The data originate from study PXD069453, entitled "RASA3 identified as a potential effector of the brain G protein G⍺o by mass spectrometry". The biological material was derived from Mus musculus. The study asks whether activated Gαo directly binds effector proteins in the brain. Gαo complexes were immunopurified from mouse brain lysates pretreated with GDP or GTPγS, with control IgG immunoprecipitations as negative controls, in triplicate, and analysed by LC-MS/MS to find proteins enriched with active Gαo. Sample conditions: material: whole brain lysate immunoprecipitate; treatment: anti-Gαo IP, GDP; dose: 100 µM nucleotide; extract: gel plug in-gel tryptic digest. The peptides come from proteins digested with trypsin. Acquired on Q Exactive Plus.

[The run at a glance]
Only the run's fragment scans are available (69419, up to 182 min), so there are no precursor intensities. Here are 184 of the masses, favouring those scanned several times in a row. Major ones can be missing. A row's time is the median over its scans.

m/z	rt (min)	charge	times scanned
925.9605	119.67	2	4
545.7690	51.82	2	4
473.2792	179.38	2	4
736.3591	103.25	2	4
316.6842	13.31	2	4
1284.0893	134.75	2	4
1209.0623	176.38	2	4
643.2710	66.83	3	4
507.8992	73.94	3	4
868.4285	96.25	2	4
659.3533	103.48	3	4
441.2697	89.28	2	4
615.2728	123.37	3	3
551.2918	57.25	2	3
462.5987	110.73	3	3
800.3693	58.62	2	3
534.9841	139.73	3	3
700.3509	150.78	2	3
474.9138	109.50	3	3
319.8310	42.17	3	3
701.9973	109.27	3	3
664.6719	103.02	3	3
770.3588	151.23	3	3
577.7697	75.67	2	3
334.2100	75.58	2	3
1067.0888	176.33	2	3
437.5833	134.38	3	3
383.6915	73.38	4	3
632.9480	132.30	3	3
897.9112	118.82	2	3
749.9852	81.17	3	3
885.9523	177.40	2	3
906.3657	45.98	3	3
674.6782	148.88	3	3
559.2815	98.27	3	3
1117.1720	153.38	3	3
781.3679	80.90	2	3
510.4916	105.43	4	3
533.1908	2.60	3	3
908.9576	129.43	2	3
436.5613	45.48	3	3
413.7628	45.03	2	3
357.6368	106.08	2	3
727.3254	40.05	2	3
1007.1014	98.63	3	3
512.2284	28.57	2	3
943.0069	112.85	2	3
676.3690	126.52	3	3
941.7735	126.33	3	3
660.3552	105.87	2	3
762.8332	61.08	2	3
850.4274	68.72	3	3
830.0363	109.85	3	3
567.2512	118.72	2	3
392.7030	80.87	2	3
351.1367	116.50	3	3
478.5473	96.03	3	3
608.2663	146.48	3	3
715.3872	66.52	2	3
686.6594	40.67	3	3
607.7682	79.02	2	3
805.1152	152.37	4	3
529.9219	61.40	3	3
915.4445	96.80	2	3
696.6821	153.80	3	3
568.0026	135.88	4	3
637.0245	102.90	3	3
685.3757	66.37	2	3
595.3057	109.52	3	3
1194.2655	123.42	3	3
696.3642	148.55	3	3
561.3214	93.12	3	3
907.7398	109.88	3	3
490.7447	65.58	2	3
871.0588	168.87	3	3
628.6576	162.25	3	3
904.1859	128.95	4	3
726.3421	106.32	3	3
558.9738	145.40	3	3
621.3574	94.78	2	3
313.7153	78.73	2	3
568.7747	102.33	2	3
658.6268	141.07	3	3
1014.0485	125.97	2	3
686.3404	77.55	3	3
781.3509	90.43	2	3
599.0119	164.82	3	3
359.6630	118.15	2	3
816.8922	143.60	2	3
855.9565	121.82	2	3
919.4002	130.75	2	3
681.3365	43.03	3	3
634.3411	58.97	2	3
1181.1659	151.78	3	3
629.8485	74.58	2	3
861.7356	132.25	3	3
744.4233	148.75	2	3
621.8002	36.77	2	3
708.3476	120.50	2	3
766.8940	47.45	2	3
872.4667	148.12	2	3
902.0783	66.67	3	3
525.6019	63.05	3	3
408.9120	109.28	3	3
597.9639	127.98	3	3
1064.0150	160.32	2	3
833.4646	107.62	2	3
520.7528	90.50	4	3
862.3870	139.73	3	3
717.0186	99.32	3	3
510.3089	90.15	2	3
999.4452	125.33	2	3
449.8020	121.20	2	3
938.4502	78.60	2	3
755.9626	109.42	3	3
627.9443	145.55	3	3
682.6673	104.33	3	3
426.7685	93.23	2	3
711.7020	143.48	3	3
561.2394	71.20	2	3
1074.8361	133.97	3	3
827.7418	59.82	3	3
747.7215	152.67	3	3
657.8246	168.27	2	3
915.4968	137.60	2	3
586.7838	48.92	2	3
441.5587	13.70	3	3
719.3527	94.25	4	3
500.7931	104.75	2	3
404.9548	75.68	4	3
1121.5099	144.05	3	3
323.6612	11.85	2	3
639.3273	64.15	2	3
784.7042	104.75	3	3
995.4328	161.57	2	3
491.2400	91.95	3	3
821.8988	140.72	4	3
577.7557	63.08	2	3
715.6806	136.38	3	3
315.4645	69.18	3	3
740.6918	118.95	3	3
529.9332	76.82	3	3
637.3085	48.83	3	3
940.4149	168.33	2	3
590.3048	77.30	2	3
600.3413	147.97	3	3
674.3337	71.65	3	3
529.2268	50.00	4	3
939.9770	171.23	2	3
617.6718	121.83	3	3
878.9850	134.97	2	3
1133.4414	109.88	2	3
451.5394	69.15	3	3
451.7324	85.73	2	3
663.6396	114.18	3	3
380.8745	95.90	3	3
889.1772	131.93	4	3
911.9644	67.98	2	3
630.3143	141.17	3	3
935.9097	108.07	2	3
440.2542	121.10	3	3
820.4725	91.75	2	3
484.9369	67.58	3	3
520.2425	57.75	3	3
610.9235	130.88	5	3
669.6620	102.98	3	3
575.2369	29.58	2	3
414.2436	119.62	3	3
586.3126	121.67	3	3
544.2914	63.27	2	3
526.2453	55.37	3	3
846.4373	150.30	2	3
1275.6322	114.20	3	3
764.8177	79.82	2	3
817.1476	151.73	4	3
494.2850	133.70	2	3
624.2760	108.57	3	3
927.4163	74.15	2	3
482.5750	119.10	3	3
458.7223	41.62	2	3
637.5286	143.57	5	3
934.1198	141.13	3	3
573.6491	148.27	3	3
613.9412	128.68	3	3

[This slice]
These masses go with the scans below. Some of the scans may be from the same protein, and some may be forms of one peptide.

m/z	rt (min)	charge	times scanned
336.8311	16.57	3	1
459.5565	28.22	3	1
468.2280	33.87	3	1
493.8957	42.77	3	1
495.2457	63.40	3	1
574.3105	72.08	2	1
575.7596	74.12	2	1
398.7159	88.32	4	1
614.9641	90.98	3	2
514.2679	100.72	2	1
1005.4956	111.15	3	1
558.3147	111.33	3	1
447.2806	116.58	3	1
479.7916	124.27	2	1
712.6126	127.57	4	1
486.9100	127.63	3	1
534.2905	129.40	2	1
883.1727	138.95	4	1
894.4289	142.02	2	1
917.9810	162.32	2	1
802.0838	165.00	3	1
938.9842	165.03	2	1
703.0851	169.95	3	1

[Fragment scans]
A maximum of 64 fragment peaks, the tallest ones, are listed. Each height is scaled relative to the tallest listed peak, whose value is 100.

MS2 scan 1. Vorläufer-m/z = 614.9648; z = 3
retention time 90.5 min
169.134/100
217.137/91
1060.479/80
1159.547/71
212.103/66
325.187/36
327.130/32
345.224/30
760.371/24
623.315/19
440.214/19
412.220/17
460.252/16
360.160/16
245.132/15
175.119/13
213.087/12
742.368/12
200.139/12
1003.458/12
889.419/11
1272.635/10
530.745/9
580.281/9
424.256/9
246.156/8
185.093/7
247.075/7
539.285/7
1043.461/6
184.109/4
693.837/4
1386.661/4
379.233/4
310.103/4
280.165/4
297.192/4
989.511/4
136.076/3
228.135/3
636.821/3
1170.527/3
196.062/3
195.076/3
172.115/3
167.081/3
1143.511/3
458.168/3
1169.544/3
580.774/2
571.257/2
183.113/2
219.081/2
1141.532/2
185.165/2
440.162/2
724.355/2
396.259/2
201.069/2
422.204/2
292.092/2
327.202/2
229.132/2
Annotation: {"y1": 175.12, "y2": 246.16, "y3": 345.22, "y4": 460.25, "y5": 623.32, "y6": 760.37, "y7": 889.42, "y8": 1003.46, "y9": 1060.48, "y9++": 530.75, "y10": 1159.55, "y10++": 580.28, "y11": 1272.64, "y11++": 636.82, "y12++": 693.84, "y13++": 742.37, "b2": 245.13, "b3": 360.16, "b5": 571.26, "y2-NH3": 229.13, "y9-NH3": 1043.46, "y10-H2O": 1141.53, "a2": 217.14, "int. PN-CO": 184.11, "int. DP-CO": 185.09, "int. NI-CO": 200.14, "int. PN": 212.10, "int. DP": 213.09, "int. MD-CO": 219.08, "int. NI": 228.14, "int. MD": 247.08, "int. PNI": 325.19, "int. DPN": 327.13, "int. NIV": 327.20, "int. PNIV": 424.26, "int. DPNI": 440.21, "int. MDPN": 458.17, "imm Y": 136.08}
Proposed peptide: IMDPNIVGNEHYDVAR
Match probability: 0.99

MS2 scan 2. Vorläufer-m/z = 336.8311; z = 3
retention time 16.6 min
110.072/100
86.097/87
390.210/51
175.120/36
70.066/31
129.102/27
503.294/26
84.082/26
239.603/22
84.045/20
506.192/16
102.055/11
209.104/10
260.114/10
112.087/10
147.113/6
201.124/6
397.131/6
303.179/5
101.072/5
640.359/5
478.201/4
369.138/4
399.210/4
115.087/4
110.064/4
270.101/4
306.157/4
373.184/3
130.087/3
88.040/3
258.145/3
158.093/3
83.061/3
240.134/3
Annotation: {"y1": 175.12, "y2": 303.18, "y3": 390.21, "y4": 503.29, "y5": 640.36, "b2": 209.10, "b3": 369.14, "b4": 506.19, "y1-NH3": 158.09, "y3-NH3": 373.18, "a4": 478.20, "int. LS": 201.12, "imm Q-NH3": 84.05, "imm L/I": 86.10, "imm Q": 101.07, "imm H": 110.07, "imm R-NH3": 112.09}
Proposed peptide: HAC[Carbamidomethyl]HLSQR
Match probability: 0.99

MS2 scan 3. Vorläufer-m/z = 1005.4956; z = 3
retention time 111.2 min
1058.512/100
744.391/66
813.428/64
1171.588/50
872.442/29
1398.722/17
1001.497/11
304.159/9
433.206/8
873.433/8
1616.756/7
Annotation: {"y2": 304.16, "y3": 433.21, "y6": 744.39, "y7": 872.44, "y8": 1001.50, "y9": 1058.51, "y10": 1171.59, "y13": 1398.72, "b7": 813.43, "b16": 1616.76}
Proposed peptide: KPSLC[Carbamidomethyl]QVPSTSSTDGAGGLLGEQPLTEER
Match probability: 0.90

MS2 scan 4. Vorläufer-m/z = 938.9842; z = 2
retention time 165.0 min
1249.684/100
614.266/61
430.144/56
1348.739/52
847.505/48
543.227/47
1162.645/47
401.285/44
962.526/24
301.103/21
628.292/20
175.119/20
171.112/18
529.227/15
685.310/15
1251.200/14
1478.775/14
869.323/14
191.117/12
Annotation: {"y1": 175.12, "y3": 401.29, "y7": 847.51, "y8": 962.53, "y10": 1162.65, "y11": 1249.68, "y12": 1348.74, "b1": 171.11, "b4": 529.23, "b5": 628.29}
Proposed peptide: [Acetyl]-KNDEVSSLDAFLDLIR
Match probability: 0.90

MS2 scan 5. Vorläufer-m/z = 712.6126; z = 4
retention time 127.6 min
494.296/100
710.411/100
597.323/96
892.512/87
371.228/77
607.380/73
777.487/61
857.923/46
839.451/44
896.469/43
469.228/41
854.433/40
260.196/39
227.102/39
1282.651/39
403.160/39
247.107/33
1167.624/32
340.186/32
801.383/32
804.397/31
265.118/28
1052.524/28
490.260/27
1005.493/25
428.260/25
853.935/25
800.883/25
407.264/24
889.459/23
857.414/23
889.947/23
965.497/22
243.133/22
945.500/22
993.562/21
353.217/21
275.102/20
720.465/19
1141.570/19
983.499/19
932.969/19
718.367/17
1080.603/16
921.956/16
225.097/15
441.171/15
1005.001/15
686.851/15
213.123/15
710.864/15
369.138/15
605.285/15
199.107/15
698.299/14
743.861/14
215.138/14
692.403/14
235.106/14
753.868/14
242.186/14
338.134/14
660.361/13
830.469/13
Annotation: {"y2": 260.20, "y3": 407.26, "y4": 494.30, "y5": 607.38, "y6": 720.47, "y7": 777.49, "y8": 892.51, "y9": 993.56, "y10": 1080.60, "y11": 1167.62, "y12": 1282.65, "y14++": 753.87, "y15++": 804.40, "y16++": 853.94, "y17++": 889.46, "y18++": 932.97, "y20++": 1005.00, "b2": 242.19, "b3": 371.23, "b5": 597.32, "b6": 710.41, "b7": 839.45, "b8": 896.47, "b9": 983.50, "b11": 1141.57, "b3-H2O": 353.22, "b6-H2O": 692.40, "b9-H2O": 965.50, "b10-H2O": 1052.52, "int. EP-CO": 199.11, "int. IE-CO": 215.14, "int. SH": 225.10, "int. EP": 227.10, "int. SF": 235.11, "int. IE": 243.13, "int. IEP": 340.19, "int. TSHD": 441.17, "int. IEPE": 469.23, "y16++ M+1": 854.43}
Proposed peptide: KIEPELEGSSAVTSHDSSTN[Deamidated]GLISFIK
Match probability: 0.99

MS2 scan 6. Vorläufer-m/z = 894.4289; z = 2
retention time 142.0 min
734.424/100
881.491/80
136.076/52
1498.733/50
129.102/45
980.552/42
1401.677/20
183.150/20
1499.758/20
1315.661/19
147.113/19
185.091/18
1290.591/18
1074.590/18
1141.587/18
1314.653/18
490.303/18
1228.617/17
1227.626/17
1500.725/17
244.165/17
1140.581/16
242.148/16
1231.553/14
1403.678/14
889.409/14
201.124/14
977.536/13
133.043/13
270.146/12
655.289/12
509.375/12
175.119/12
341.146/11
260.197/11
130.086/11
Annotation: {"y1": 175.12, "y6": 734.42, "y7": 881.49, "y8": 980.55, "y9": 1140.58, "y10": 1227.63, "y11": 1314.65, "y12": 1401.68, "y13": 1498.73, "int. PS": 185.09, "imm C(cam)": 133.04, "y9 M+1": 1141.59, "y11 M+1": 1315.66}
Proposed peptide: SAMPSSSC[Carbamidomethyl]VFPTFTLR
Match probability: 0.99

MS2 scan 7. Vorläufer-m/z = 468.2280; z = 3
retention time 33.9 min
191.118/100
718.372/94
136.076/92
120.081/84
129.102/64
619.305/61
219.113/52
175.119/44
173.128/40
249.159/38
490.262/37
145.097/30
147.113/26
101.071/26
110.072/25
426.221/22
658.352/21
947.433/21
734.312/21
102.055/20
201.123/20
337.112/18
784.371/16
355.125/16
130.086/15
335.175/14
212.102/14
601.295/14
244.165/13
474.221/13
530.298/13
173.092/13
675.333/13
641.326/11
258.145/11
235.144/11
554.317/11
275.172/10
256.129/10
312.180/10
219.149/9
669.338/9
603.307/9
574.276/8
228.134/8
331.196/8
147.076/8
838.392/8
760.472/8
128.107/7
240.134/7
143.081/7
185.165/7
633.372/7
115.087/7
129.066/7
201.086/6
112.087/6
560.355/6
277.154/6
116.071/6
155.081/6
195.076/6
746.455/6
Annotation: {"y1": 175.12, "y2": 312.18, "y3": 426.22, "y4": 554.32, "y5": 669.34, "y5++": 335.18, "y6": 784.37, "y7": 947.43, "y7++": 474.22, "y9++": 574.28, "b2": 256.13, "b5": 619.31, "b5-H2O": 601.30, "a2": 228.13, "imm Q": 101.07, "imm H": 110.07, "imm R-NH3": 112.09, "imm Y": 136.08}
Proposed peptide: [Delta:H(2)C(2)]-TQSIYDDKNHR
Match probability: 0.80

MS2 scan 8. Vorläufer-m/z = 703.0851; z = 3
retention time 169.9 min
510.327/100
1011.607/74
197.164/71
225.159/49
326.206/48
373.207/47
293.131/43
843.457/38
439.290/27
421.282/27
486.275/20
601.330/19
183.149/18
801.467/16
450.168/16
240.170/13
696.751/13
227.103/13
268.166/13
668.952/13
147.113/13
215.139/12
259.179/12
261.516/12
Annotation: {"y1": 147.11, "y3": 373.21, "y7": 801.47, "y9": 1011.61, "b2": 225.16, "b3": 326.21, "b4": 439.29, "b5": 510.33, "b4-H2O": 421.28, "a2": 197.16, "int. TI": 215.14, "int. PE": 227.10, "int. PGL": 268.17}
Proposed peptide: [Delta:H(2)C(2)]-VVTIAPGLFATPLLTTLPEK
Match probability: 0.40

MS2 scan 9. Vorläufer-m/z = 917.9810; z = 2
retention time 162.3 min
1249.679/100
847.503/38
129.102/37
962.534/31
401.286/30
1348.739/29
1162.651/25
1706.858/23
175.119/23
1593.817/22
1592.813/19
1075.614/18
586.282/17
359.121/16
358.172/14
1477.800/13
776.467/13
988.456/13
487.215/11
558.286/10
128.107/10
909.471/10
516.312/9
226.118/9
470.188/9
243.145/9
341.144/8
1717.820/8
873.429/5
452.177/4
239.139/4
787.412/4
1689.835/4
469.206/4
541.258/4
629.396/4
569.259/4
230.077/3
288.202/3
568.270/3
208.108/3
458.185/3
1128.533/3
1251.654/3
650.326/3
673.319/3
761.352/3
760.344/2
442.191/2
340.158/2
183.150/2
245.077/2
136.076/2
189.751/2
Against scan 4, the neutral mass is about 42.01 Da lighter. Recurring here: scan 4's y1, y3, y7, y8, y10, y11 and y12. Shifted by that mass: that scan's b4 to 487.22, b5 to 586.28.
Annotation: {"y1": 175.12, "y2": 288.20, "y3": 401.29, "y4": 516.31, "y5": 629.40, "y6": 776.47, "y7": 847.50, "y8": 962.53, "y9": 1075.61, "y10": 1162.65, "y11": 1249.68, "y12": 1348.74, "y13": 1477.80, "y14": 1592.81, "y15": 1706.86, "b2": 243.15, "b3": 358.17, "b4": 487.22, "b5": 586.28, "b6": 673.32, "b7": 760.34, "b8": 873.43, "b9": 988.46, "y15-NH3": 1689.84, "b2-NH3": 226.12, "b3-H2O": 340.16, "b3-NH3": 341.14, "b4-H2O": 469.21, "b4-NH3": 470.19, "b5-H2O": 568.27, "b5-NH3": 569.26, "a5": 558.29, "precursor-NH3++": 909.47, "int. ND": 230.08, "int. DE": 245.08, "int. NDE": 359.12, "int. NDEV": 458.19, "y14 M+1": 1593.82}
Proposed peptide: KNDEVSSLDAFLDLIR
Match probability: 0.99

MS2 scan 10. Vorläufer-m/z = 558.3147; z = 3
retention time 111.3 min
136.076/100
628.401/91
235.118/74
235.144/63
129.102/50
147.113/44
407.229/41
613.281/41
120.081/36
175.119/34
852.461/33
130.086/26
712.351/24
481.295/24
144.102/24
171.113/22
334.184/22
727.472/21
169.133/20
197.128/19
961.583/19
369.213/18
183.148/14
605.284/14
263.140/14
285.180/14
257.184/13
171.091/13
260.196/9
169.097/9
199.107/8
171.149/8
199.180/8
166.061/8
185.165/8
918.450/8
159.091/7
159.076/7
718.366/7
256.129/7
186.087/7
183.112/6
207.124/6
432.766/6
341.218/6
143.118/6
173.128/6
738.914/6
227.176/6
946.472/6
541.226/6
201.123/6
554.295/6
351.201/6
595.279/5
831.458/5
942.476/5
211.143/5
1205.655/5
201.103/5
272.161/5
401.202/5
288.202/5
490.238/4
Annotation: {"y1": 147.11, "y2": 260.20, "y6": 628.40, "y7": 727.47, "y8++": 432.77, "y9": 961.58, "y9++": 481.30, "y11": 1205.66, "y14++": 738.91, "b2": 197.13, "b7": 712.35, "b9": 946.47, "y1-H2O": 129.10, "y1-NH3": 130.09, "a2": 169.13, "int. PTG": 256.13, "int. TGL": 272.16, "int. PHV": 334.18, "int. PTGL": 369.21, "int. TGLE": 401.20, "int. PTGLED": 613.28}
Proposed peptide: VPTGLEDPHVPASLLK
Match probability: 0.99

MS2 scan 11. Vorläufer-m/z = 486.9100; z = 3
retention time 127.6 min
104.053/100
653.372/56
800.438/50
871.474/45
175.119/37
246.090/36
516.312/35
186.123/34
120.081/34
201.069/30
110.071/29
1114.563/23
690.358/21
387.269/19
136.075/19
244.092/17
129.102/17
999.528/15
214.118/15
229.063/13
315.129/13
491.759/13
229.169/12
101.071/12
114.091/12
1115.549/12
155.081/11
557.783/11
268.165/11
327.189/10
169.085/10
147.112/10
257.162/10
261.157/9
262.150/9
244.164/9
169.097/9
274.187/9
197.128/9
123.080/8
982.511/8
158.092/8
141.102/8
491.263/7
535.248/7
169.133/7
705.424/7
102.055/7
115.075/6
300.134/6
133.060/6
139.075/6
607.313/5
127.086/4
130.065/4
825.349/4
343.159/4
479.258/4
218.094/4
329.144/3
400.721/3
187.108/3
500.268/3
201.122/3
Annotation: {"y1": 175.12, "y2": 274.19, "y3": 387.27, "y4": 516.31, "y5": 653.37, "y5++": 327.19, "y6": 800.44, "y6++": 400.72, "y7": 871.47, "y8": 999.53, "y8++": 500.27, "y9": 1114.56, "y9++": 557.78, "y10++": 607.31, "b2": 246.09, "y1-NH3": 158.09, "y2-NH3": 257.16, "y8-NH3": 982.51, "y8-H2O++": 491.26, "y8-NH3++": 491.76, "b2-NH3": 229.06, "a2": 218.09, "int. NV-CO": 186.12, "int. NV": 214.12, "int. DQ": 244.09, "int. DQA": 315.13, "int. NVD": 329.14, "int. VDQ": 343.16, "int. HELV": 479.26, "imm Q": 101.07, "imm E": 102.06, "imm M": 104.05, "imm H": 110.07, "imm F": 120.08}
Proposed peptide: MNVDQAFHELVR
Match probability: 0.99

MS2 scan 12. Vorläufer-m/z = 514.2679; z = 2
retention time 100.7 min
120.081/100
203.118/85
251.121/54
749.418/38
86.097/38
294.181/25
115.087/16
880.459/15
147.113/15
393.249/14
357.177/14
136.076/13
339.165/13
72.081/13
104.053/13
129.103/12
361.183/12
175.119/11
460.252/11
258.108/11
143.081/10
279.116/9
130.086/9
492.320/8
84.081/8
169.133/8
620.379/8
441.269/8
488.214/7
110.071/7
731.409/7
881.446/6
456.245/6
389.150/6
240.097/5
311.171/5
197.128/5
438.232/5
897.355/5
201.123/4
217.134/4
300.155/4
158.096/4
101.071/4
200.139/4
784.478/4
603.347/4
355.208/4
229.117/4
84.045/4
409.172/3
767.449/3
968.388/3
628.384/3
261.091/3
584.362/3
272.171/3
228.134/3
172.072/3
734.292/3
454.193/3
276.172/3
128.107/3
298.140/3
Annotation: {"y1": 147.11, "y2": 294.18, "y3": 393.25, "y4": 492.32, "y5": 620.38, "y6": 749.42, "y7": 880.46, "b2": 279.12, "y1-H2O": 129.10, "y1-NH3": 130.09, "y2-H2O": 276.17, "y5-NH3": 603.35, "y6-H2O": 731.41, "a2": 251.12, "int. QV-CO": 200.14, "int. QV": 228.13, "int. EQ-H2O": 240.10, "int. EQ": 258.11, "int. ME": 261.09, "int. EQV-H2O": 339.17, "int. EQV": 357.18, "int. MEQ": 389.15, "int. EQVV": 456.25, "int. MEQV": 488.21, "imm V": 72.08, "imm E-H2O": 84.05, "imm K-NH3": 84.08, "imm Q": 101.07, "imm M": 104.05, "imm F": 120.08}
Proposed peptide: FMEQVVFK
Match probability: 0.99

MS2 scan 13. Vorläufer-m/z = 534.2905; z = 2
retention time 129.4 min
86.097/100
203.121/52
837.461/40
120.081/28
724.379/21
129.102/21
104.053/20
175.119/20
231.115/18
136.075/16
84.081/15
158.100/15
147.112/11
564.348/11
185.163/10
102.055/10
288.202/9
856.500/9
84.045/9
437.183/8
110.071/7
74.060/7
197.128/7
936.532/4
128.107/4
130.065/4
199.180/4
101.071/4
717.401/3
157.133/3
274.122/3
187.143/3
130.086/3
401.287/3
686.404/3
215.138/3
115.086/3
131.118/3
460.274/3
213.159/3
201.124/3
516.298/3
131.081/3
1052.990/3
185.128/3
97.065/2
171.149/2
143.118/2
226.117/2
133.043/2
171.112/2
Annotation: {"y1": 175.12, "y2": 288.20, "y3": 401.29, "y4": 564.35, "y5": 724.38, "y6": 837.46, "y7": 936.53, "b2": 231.12, "a2": 203.12, "int. VL-CO": 185.16, "int. VL": 213.16, "int. LC[Carbamidomethyl]": 274.12, "int. LC[Carbamidomethyl]Y": 437.18, "imm L/I": 86.10, "imm M": 104.05, "imm C(cam)": 133.04, "imm Y": 136.08}
Proposed peptide: MVLC[Carbamidomethyl]YLIR
Match probability: 0.99

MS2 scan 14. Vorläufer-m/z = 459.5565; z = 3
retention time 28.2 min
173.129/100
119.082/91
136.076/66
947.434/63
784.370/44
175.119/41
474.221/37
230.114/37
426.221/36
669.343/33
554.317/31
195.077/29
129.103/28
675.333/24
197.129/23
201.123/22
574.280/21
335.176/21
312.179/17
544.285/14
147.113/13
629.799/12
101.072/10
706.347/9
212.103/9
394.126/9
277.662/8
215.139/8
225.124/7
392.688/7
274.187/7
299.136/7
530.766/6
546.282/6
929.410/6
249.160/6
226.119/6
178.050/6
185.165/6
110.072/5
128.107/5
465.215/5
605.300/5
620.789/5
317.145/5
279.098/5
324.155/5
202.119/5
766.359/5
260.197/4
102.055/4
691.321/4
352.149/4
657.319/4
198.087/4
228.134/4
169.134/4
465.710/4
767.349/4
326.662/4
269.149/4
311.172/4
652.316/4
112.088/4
Annotation: {"y1": 175.12, "y2": 312.18, "y3": 426.22, "y4": 554.32, "y4++": 277.66, "y5": 669.34, "y5++": 335.18, "y6": 784.37, "y6++": 392.69, "y7": 947.43, "y7++": 474.22, "y8++": 530.77, "y9++": 574.28, "b2": 230.11, "b3": 317.15, "y4-NH3++": 269.15, "y5-NH3": 652.32, "y5-NH3++": 326.66, "y6-H2O": 766.36, "y6-NH3": 767.35, "y7-H2O++": 465.22, "y7-NH3++": 465.71, "y10-NH3++": 629.80, "b2-H2O": 212.10, "b3-H2O": 299.14, "a2": 202.12, "int. SI-CO": 173.13, "int. SI": 201.12, "int. YD": 279.10, "int. YDD": 394.13, "imm Q": 101.07, "imm H": 110.07, "imm R-NH3": 112.09, "imm Y": 136.08}
Proposed peptide: TQSIYDDKNHR
Match probability: 0.99

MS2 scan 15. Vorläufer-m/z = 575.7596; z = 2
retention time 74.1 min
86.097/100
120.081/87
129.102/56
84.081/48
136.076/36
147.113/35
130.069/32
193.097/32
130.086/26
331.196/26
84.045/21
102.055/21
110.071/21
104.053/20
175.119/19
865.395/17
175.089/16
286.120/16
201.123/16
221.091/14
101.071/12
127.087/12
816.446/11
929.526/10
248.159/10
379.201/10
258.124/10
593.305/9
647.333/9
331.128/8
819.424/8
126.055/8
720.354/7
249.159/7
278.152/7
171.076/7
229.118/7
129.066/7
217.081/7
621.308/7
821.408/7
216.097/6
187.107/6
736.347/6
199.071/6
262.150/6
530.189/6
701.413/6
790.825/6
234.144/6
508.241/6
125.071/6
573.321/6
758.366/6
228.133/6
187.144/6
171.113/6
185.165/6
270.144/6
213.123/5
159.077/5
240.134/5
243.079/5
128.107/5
Annotation: {"y1": 147.11, "y2": 248.16, "y3": 379.20, "y4": 508.24, "y6": 736.35, "y7": 865.40, "b2": 286.12, "b4": 530.19, "y1-H2O": 129.10, "y1-NH3": 130.09, "a1": 130.07, "a2": 258.12, "imm E-H2O": 84.05, "imm K-NH3": 84.08, "imm L/I": 86.10, "imm Q": 101.07, "imm E": 102.06, "imm M": 104.05}
Proposed peptide: [Delta:H(2)C(2)]-MQEDIEMTK
Match probability: 0.90

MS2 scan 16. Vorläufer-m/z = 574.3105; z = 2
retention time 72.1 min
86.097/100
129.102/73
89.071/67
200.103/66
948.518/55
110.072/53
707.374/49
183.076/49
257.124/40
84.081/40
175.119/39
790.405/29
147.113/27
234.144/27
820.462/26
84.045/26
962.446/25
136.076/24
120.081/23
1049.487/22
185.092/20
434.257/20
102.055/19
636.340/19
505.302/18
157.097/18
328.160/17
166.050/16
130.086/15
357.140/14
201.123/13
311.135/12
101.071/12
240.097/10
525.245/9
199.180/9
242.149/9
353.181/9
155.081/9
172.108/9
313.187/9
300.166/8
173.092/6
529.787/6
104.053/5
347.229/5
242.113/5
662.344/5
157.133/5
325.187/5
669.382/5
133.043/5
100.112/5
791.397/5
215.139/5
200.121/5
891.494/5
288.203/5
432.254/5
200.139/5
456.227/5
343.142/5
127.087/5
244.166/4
Annotation: {"y1": 147.11, "y2": 234.14, "y3": 347.23, "y4": 434.26, "y5": 505.30, "y6": 636.34, "y7": 707.37, "y8": 820.46, "y9": 891.49, "y10": 948.52, "b2": 200.10, "b3": 257.12, "b4": 328.16, "y1-H2O": 129.10, "y1-NH3": 130.09, "y11-H2O++": 529.79, "b2-NH3": 183.08, "b3-NH3": 240.10, "b4-NH3": 311.14, "a2": 172.11, "a4": 300.17, "int. SI": 201.12, "int. GAI": 242.15, "int. GAIA": 313.19, "imm Q-NH3": 84.05, "imm K-NH3": 84.08, "imm L/I": 86.10, "imm Q": 101.07, "imm M": 104.05}
Proposed peptide: AQGAIAMASISK
Match probability: 0.99

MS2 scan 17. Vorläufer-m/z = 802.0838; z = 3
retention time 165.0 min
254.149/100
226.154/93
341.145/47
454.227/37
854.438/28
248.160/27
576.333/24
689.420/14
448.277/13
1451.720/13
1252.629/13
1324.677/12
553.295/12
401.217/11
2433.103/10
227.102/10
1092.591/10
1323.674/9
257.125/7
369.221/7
Annotation: {"y2": 248.16, "y4": 448.28, "y5": 576.33, "y6": 689.42, "y9": 1092.59, "y10": 1252.63, "y11": 1323.67, "y12": 1451.72, "b2": 254.15, "b3": 401.22, "b7": 854.44, "a2": 226.15, "int. PE": 227.10, "int. QQ": 257.13, "int. PEN": 341.15, "int. PENL": 454.23, "int. PENLV": 553.30, "y11 M+1": 1324.68}
Proposed peptide: [Delta:H(2)C(2)]-NLFPENLVQAC[Carbamidomethyl]FQQIQTVTK
Match probability: 0.85

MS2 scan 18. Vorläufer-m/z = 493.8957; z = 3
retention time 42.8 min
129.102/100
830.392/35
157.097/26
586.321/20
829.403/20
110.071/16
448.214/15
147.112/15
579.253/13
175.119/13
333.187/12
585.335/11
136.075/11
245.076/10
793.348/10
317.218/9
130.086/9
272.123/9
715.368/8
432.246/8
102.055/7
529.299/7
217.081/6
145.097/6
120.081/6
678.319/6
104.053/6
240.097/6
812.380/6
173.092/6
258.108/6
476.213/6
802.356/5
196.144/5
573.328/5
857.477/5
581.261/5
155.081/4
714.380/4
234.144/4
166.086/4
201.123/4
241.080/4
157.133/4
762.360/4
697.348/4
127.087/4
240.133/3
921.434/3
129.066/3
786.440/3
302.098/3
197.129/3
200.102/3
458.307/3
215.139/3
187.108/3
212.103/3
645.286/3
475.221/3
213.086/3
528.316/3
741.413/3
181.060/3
Annotation: {"y1": 175.12, "y3": 333.19, "y4": 448.21, "y5": 579.25, "y6": 678.32, "y7": 793.35, "b2": 173.09, "b7": 802.36, "y10-NH3++": 581.26, "y11-H2O++": 645.29, "b2-H2O": 155.08, "a2": 145.10, "imm E": 102.06, "imm M": 104.05}
Proposed peptide: ATEQEKDVMDSAR
Match probability: 0.99

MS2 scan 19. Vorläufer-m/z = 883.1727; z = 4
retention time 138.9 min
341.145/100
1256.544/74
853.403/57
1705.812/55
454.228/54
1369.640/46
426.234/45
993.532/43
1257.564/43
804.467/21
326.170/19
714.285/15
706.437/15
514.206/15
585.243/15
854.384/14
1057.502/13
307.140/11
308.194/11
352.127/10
Annotation: none
Proposed peptide: none found

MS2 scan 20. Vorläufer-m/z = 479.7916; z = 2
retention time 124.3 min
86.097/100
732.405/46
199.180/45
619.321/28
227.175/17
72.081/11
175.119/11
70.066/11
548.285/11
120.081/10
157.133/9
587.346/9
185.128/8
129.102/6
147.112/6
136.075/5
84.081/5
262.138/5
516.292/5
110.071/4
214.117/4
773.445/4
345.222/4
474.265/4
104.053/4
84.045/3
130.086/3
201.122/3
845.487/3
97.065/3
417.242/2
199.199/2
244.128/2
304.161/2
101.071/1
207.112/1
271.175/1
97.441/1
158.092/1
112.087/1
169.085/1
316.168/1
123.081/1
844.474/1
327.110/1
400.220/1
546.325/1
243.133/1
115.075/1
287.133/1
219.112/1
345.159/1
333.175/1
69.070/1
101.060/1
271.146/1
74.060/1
Annotation: {"y1": 175.12, "y2": 304.16, "y3": 417.24, "y4": 548.29, "y5": 619.32, "y6": 732.41, "y7": 845.49, "b2": 227.18, "y1-NH3": 158.09, "y2-NH3": 287.13, "y3-NH3": 400.22, "a2": 199.18, "int. IA-CO": 157.13, "int. IA": 185.13, "int. LE": 243.13, "int. IAM": 316.17, "imm E-H2O": 84.05, "imm L/I": 86.10, "imm M": 104.05, "imm R-NH3": 112.09}
Proposed peptide: LIIAMLER
Match probability: 0.99

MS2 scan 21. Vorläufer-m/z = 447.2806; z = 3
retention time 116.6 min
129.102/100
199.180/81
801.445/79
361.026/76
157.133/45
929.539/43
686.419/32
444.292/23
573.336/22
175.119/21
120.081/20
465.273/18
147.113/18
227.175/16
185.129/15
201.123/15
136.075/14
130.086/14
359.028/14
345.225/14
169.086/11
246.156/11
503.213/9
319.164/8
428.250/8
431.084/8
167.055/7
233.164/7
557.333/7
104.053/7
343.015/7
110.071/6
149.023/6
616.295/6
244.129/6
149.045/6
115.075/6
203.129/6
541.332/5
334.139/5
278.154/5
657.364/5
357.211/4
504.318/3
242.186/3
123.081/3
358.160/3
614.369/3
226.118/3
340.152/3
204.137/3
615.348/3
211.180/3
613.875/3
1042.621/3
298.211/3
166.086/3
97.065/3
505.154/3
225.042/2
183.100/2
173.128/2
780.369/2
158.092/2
Annotation: {"y1": 175.12, "y2": 246.16, "y3": 345.23, "y4": 444.29, "y5": 573.34, "y6": 686.42, "y7": 801.45, "y8": 929.54, "y8++": 465.27, "y9": 1042.62, "y10++": 557.33, "y11++": 613.88, "b2": 227.18, "b3": 298.21, "y1-NH3": 158.09, "a2": 199.18, "int. IA-CO": 157.13, "int. IA": 185.13, "int. IK": 242.19, "int. KD": 244.13, "int. DLE-H2O": 340.15, "int. IKD": 357.21, "int. DLE": 358.16, "int. AIKD": 428.25}
Proposed peptide: IIAIKDLEVVAR
Match probability: 0.99

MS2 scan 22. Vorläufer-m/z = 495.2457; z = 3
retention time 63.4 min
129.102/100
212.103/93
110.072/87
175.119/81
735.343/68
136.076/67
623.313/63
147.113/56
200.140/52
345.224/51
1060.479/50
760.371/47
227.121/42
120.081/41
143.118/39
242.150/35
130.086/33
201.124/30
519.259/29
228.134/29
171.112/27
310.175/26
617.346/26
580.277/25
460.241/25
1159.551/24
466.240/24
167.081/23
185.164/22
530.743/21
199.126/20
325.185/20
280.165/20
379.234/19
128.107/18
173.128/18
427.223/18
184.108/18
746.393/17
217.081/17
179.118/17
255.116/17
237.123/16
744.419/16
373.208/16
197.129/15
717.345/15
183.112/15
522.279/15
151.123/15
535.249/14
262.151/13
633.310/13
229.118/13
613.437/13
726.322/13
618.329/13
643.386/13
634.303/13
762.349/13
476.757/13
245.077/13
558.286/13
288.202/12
Against scan 1, this peptide measures about 359.16 Da lighter. The peaks in common include that scan's y1, y3, y5, y6, y9, y9++, y10 and y10++. Shifted by that mass: scan 1's b5 to 212.10 (b2 here).
Annotation: {"y1": 175.12, "y3": 345.22, "y5": 623.31, "y6": 760.37, "y9": 1060.48, "y9++": 530.74, "y10": 1159.55, "y10++": 580.28, "b2": 212.10, "b3": 325.19, "a2": 184.11, "imm H": 110.07, "imm Y": 136.08}
Proposed peptide: PNIVGNEHYDVAR
Match probability: 0.99

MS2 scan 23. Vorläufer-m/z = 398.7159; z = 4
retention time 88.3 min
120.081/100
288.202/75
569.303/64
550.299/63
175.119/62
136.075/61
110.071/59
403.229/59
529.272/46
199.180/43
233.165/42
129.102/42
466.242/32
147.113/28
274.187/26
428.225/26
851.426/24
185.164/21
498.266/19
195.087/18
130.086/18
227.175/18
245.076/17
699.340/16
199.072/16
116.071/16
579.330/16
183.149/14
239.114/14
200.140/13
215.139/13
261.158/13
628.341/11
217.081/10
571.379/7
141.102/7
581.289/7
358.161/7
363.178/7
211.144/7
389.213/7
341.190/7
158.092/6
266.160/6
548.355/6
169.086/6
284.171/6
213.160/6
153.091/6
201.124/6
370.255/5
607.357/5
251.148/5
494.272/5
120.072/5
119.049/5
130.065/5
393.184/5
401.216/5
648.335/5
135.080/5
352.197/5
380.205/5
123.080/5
Annotation: {"y1": 147.11, "y2": 284.17, "y3": 341.19, "y4": 428.23, "y5": 529.27, "y6": 628.34, "b2": 266.16, "b4": 494.27, "b5": 607.36, "b7": 851.43, "y1-H2O": 129.10, "y1-NH3": 130.09, "b3-H2O": 363.18, "imm H": 110.07}
Proposed peptide: HKDIIDELVTSGHK
Match probability: 0.99

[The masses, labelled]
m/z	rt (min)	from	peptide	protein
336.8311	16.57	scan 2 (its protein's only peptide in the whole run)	HAC[Carbamidomethyl]HLSQR	Pdxdc1 (rests on one peptide)
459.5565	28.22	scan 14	TQSIYDDKNHR	Slc1a2
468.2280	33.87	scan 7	[Delta:H(2)C(2)]-TQSIYDDKNHR (uncertain)	Slc1a2, if the peptide is right
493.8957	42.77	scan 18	ATEQEKDVMDSAR	Ecpas
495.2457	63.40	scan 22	PNIVGNEHYDVAR	Atp5f1b
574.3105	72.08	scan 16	AQGAIAMASISK	Ecpas
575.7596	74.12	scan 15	[Delta:H(2)C(2)]-MQEDIEMTK	Slc1a2
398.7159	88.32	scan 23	HKDIIDELVTSGHK	Dst
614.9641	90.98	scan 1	IMDPNIVGNEHYDVAR	Atp5f1b
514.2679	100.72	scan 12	FMEQVVFK	Actr3b
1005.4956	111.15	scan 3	KPSLC[Carbamidomethyl]QVPSTSSTDGAGGLLGEQPLTEER	Arhgap39
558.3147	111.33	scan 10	VPTGLEDPHVPASLLK	Arhgap39
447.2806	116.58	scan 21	IIAIKDLEVVAR	Slc1a2
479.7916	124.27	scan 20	LIIAMLER	Dst
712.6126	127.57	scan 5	KIEPELEGSSAVTSHDSSTN[Deamidated]GLISFIK	Gpi
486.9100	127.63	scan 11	MNVDQAFHELVR	Rras2
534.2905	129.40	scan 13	MVLC[Carbamidomethyl]YLIR	Arhgap39
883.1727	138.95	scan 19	not assigned	-
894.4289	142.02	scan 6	SAMPSSSC[Carbamidomethyl]VFPTFTLR	Arhgap39
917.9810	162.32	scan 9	KNDEVSSLDAFLDLIR	Slc1a2
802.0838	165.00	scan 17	[Delta:H(2)C(2)]-NLFPENLVQAC[Carbamidomethyl]FQQIQTVTK	Slc1a2
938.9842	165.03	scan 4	[Acetyl]-KNDEVSSLDAFLDLIR	Slc1a2
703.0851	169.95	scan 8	[Delta:H(2)C(2)]-VVTIAPGLFATPLLTTLPEK (only a guess)	Hsd17b10, if the peptide is right

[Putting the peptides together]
- Scans 1 and 22: 2 peptides of ATP synthase F(1) complex catalytic subunit beta, mitochondrial (Atp5f1b, P56480). These scans cover residues 407-422 of its 529 residues.
- Scans 3, 6, 10 and 13: 4 peptides of Rho GTPase-activating protein 39 (Arhgap39, P59281). These scans cover residues 494-522, 664-679, 976-991 and 1033-1040 of its 1107 residues.
- Scans 4, 9, 14, 15, 17 and 21: 5 peptides of Excitatory amino acid transporter 2 (Slc1a2, P43006). These scans cover residues 158-193, 299-310 and 509-528 of its 572 residues. Scan 7 may belong here too.
- Scans 16 and 18: 2 peptides of Proteasome adapter and scaffold protein ECM29 (Ecpas, Q6PDI5). These scans cover residues 1314-1326 and 1540-1551 of its 1840 residues.
- Scans 20 and 23: 2 peptides of Dystonin (Dst, Q91ZU6). These scans cover residues 365-372 and 5703-5716 of its 7393 residues.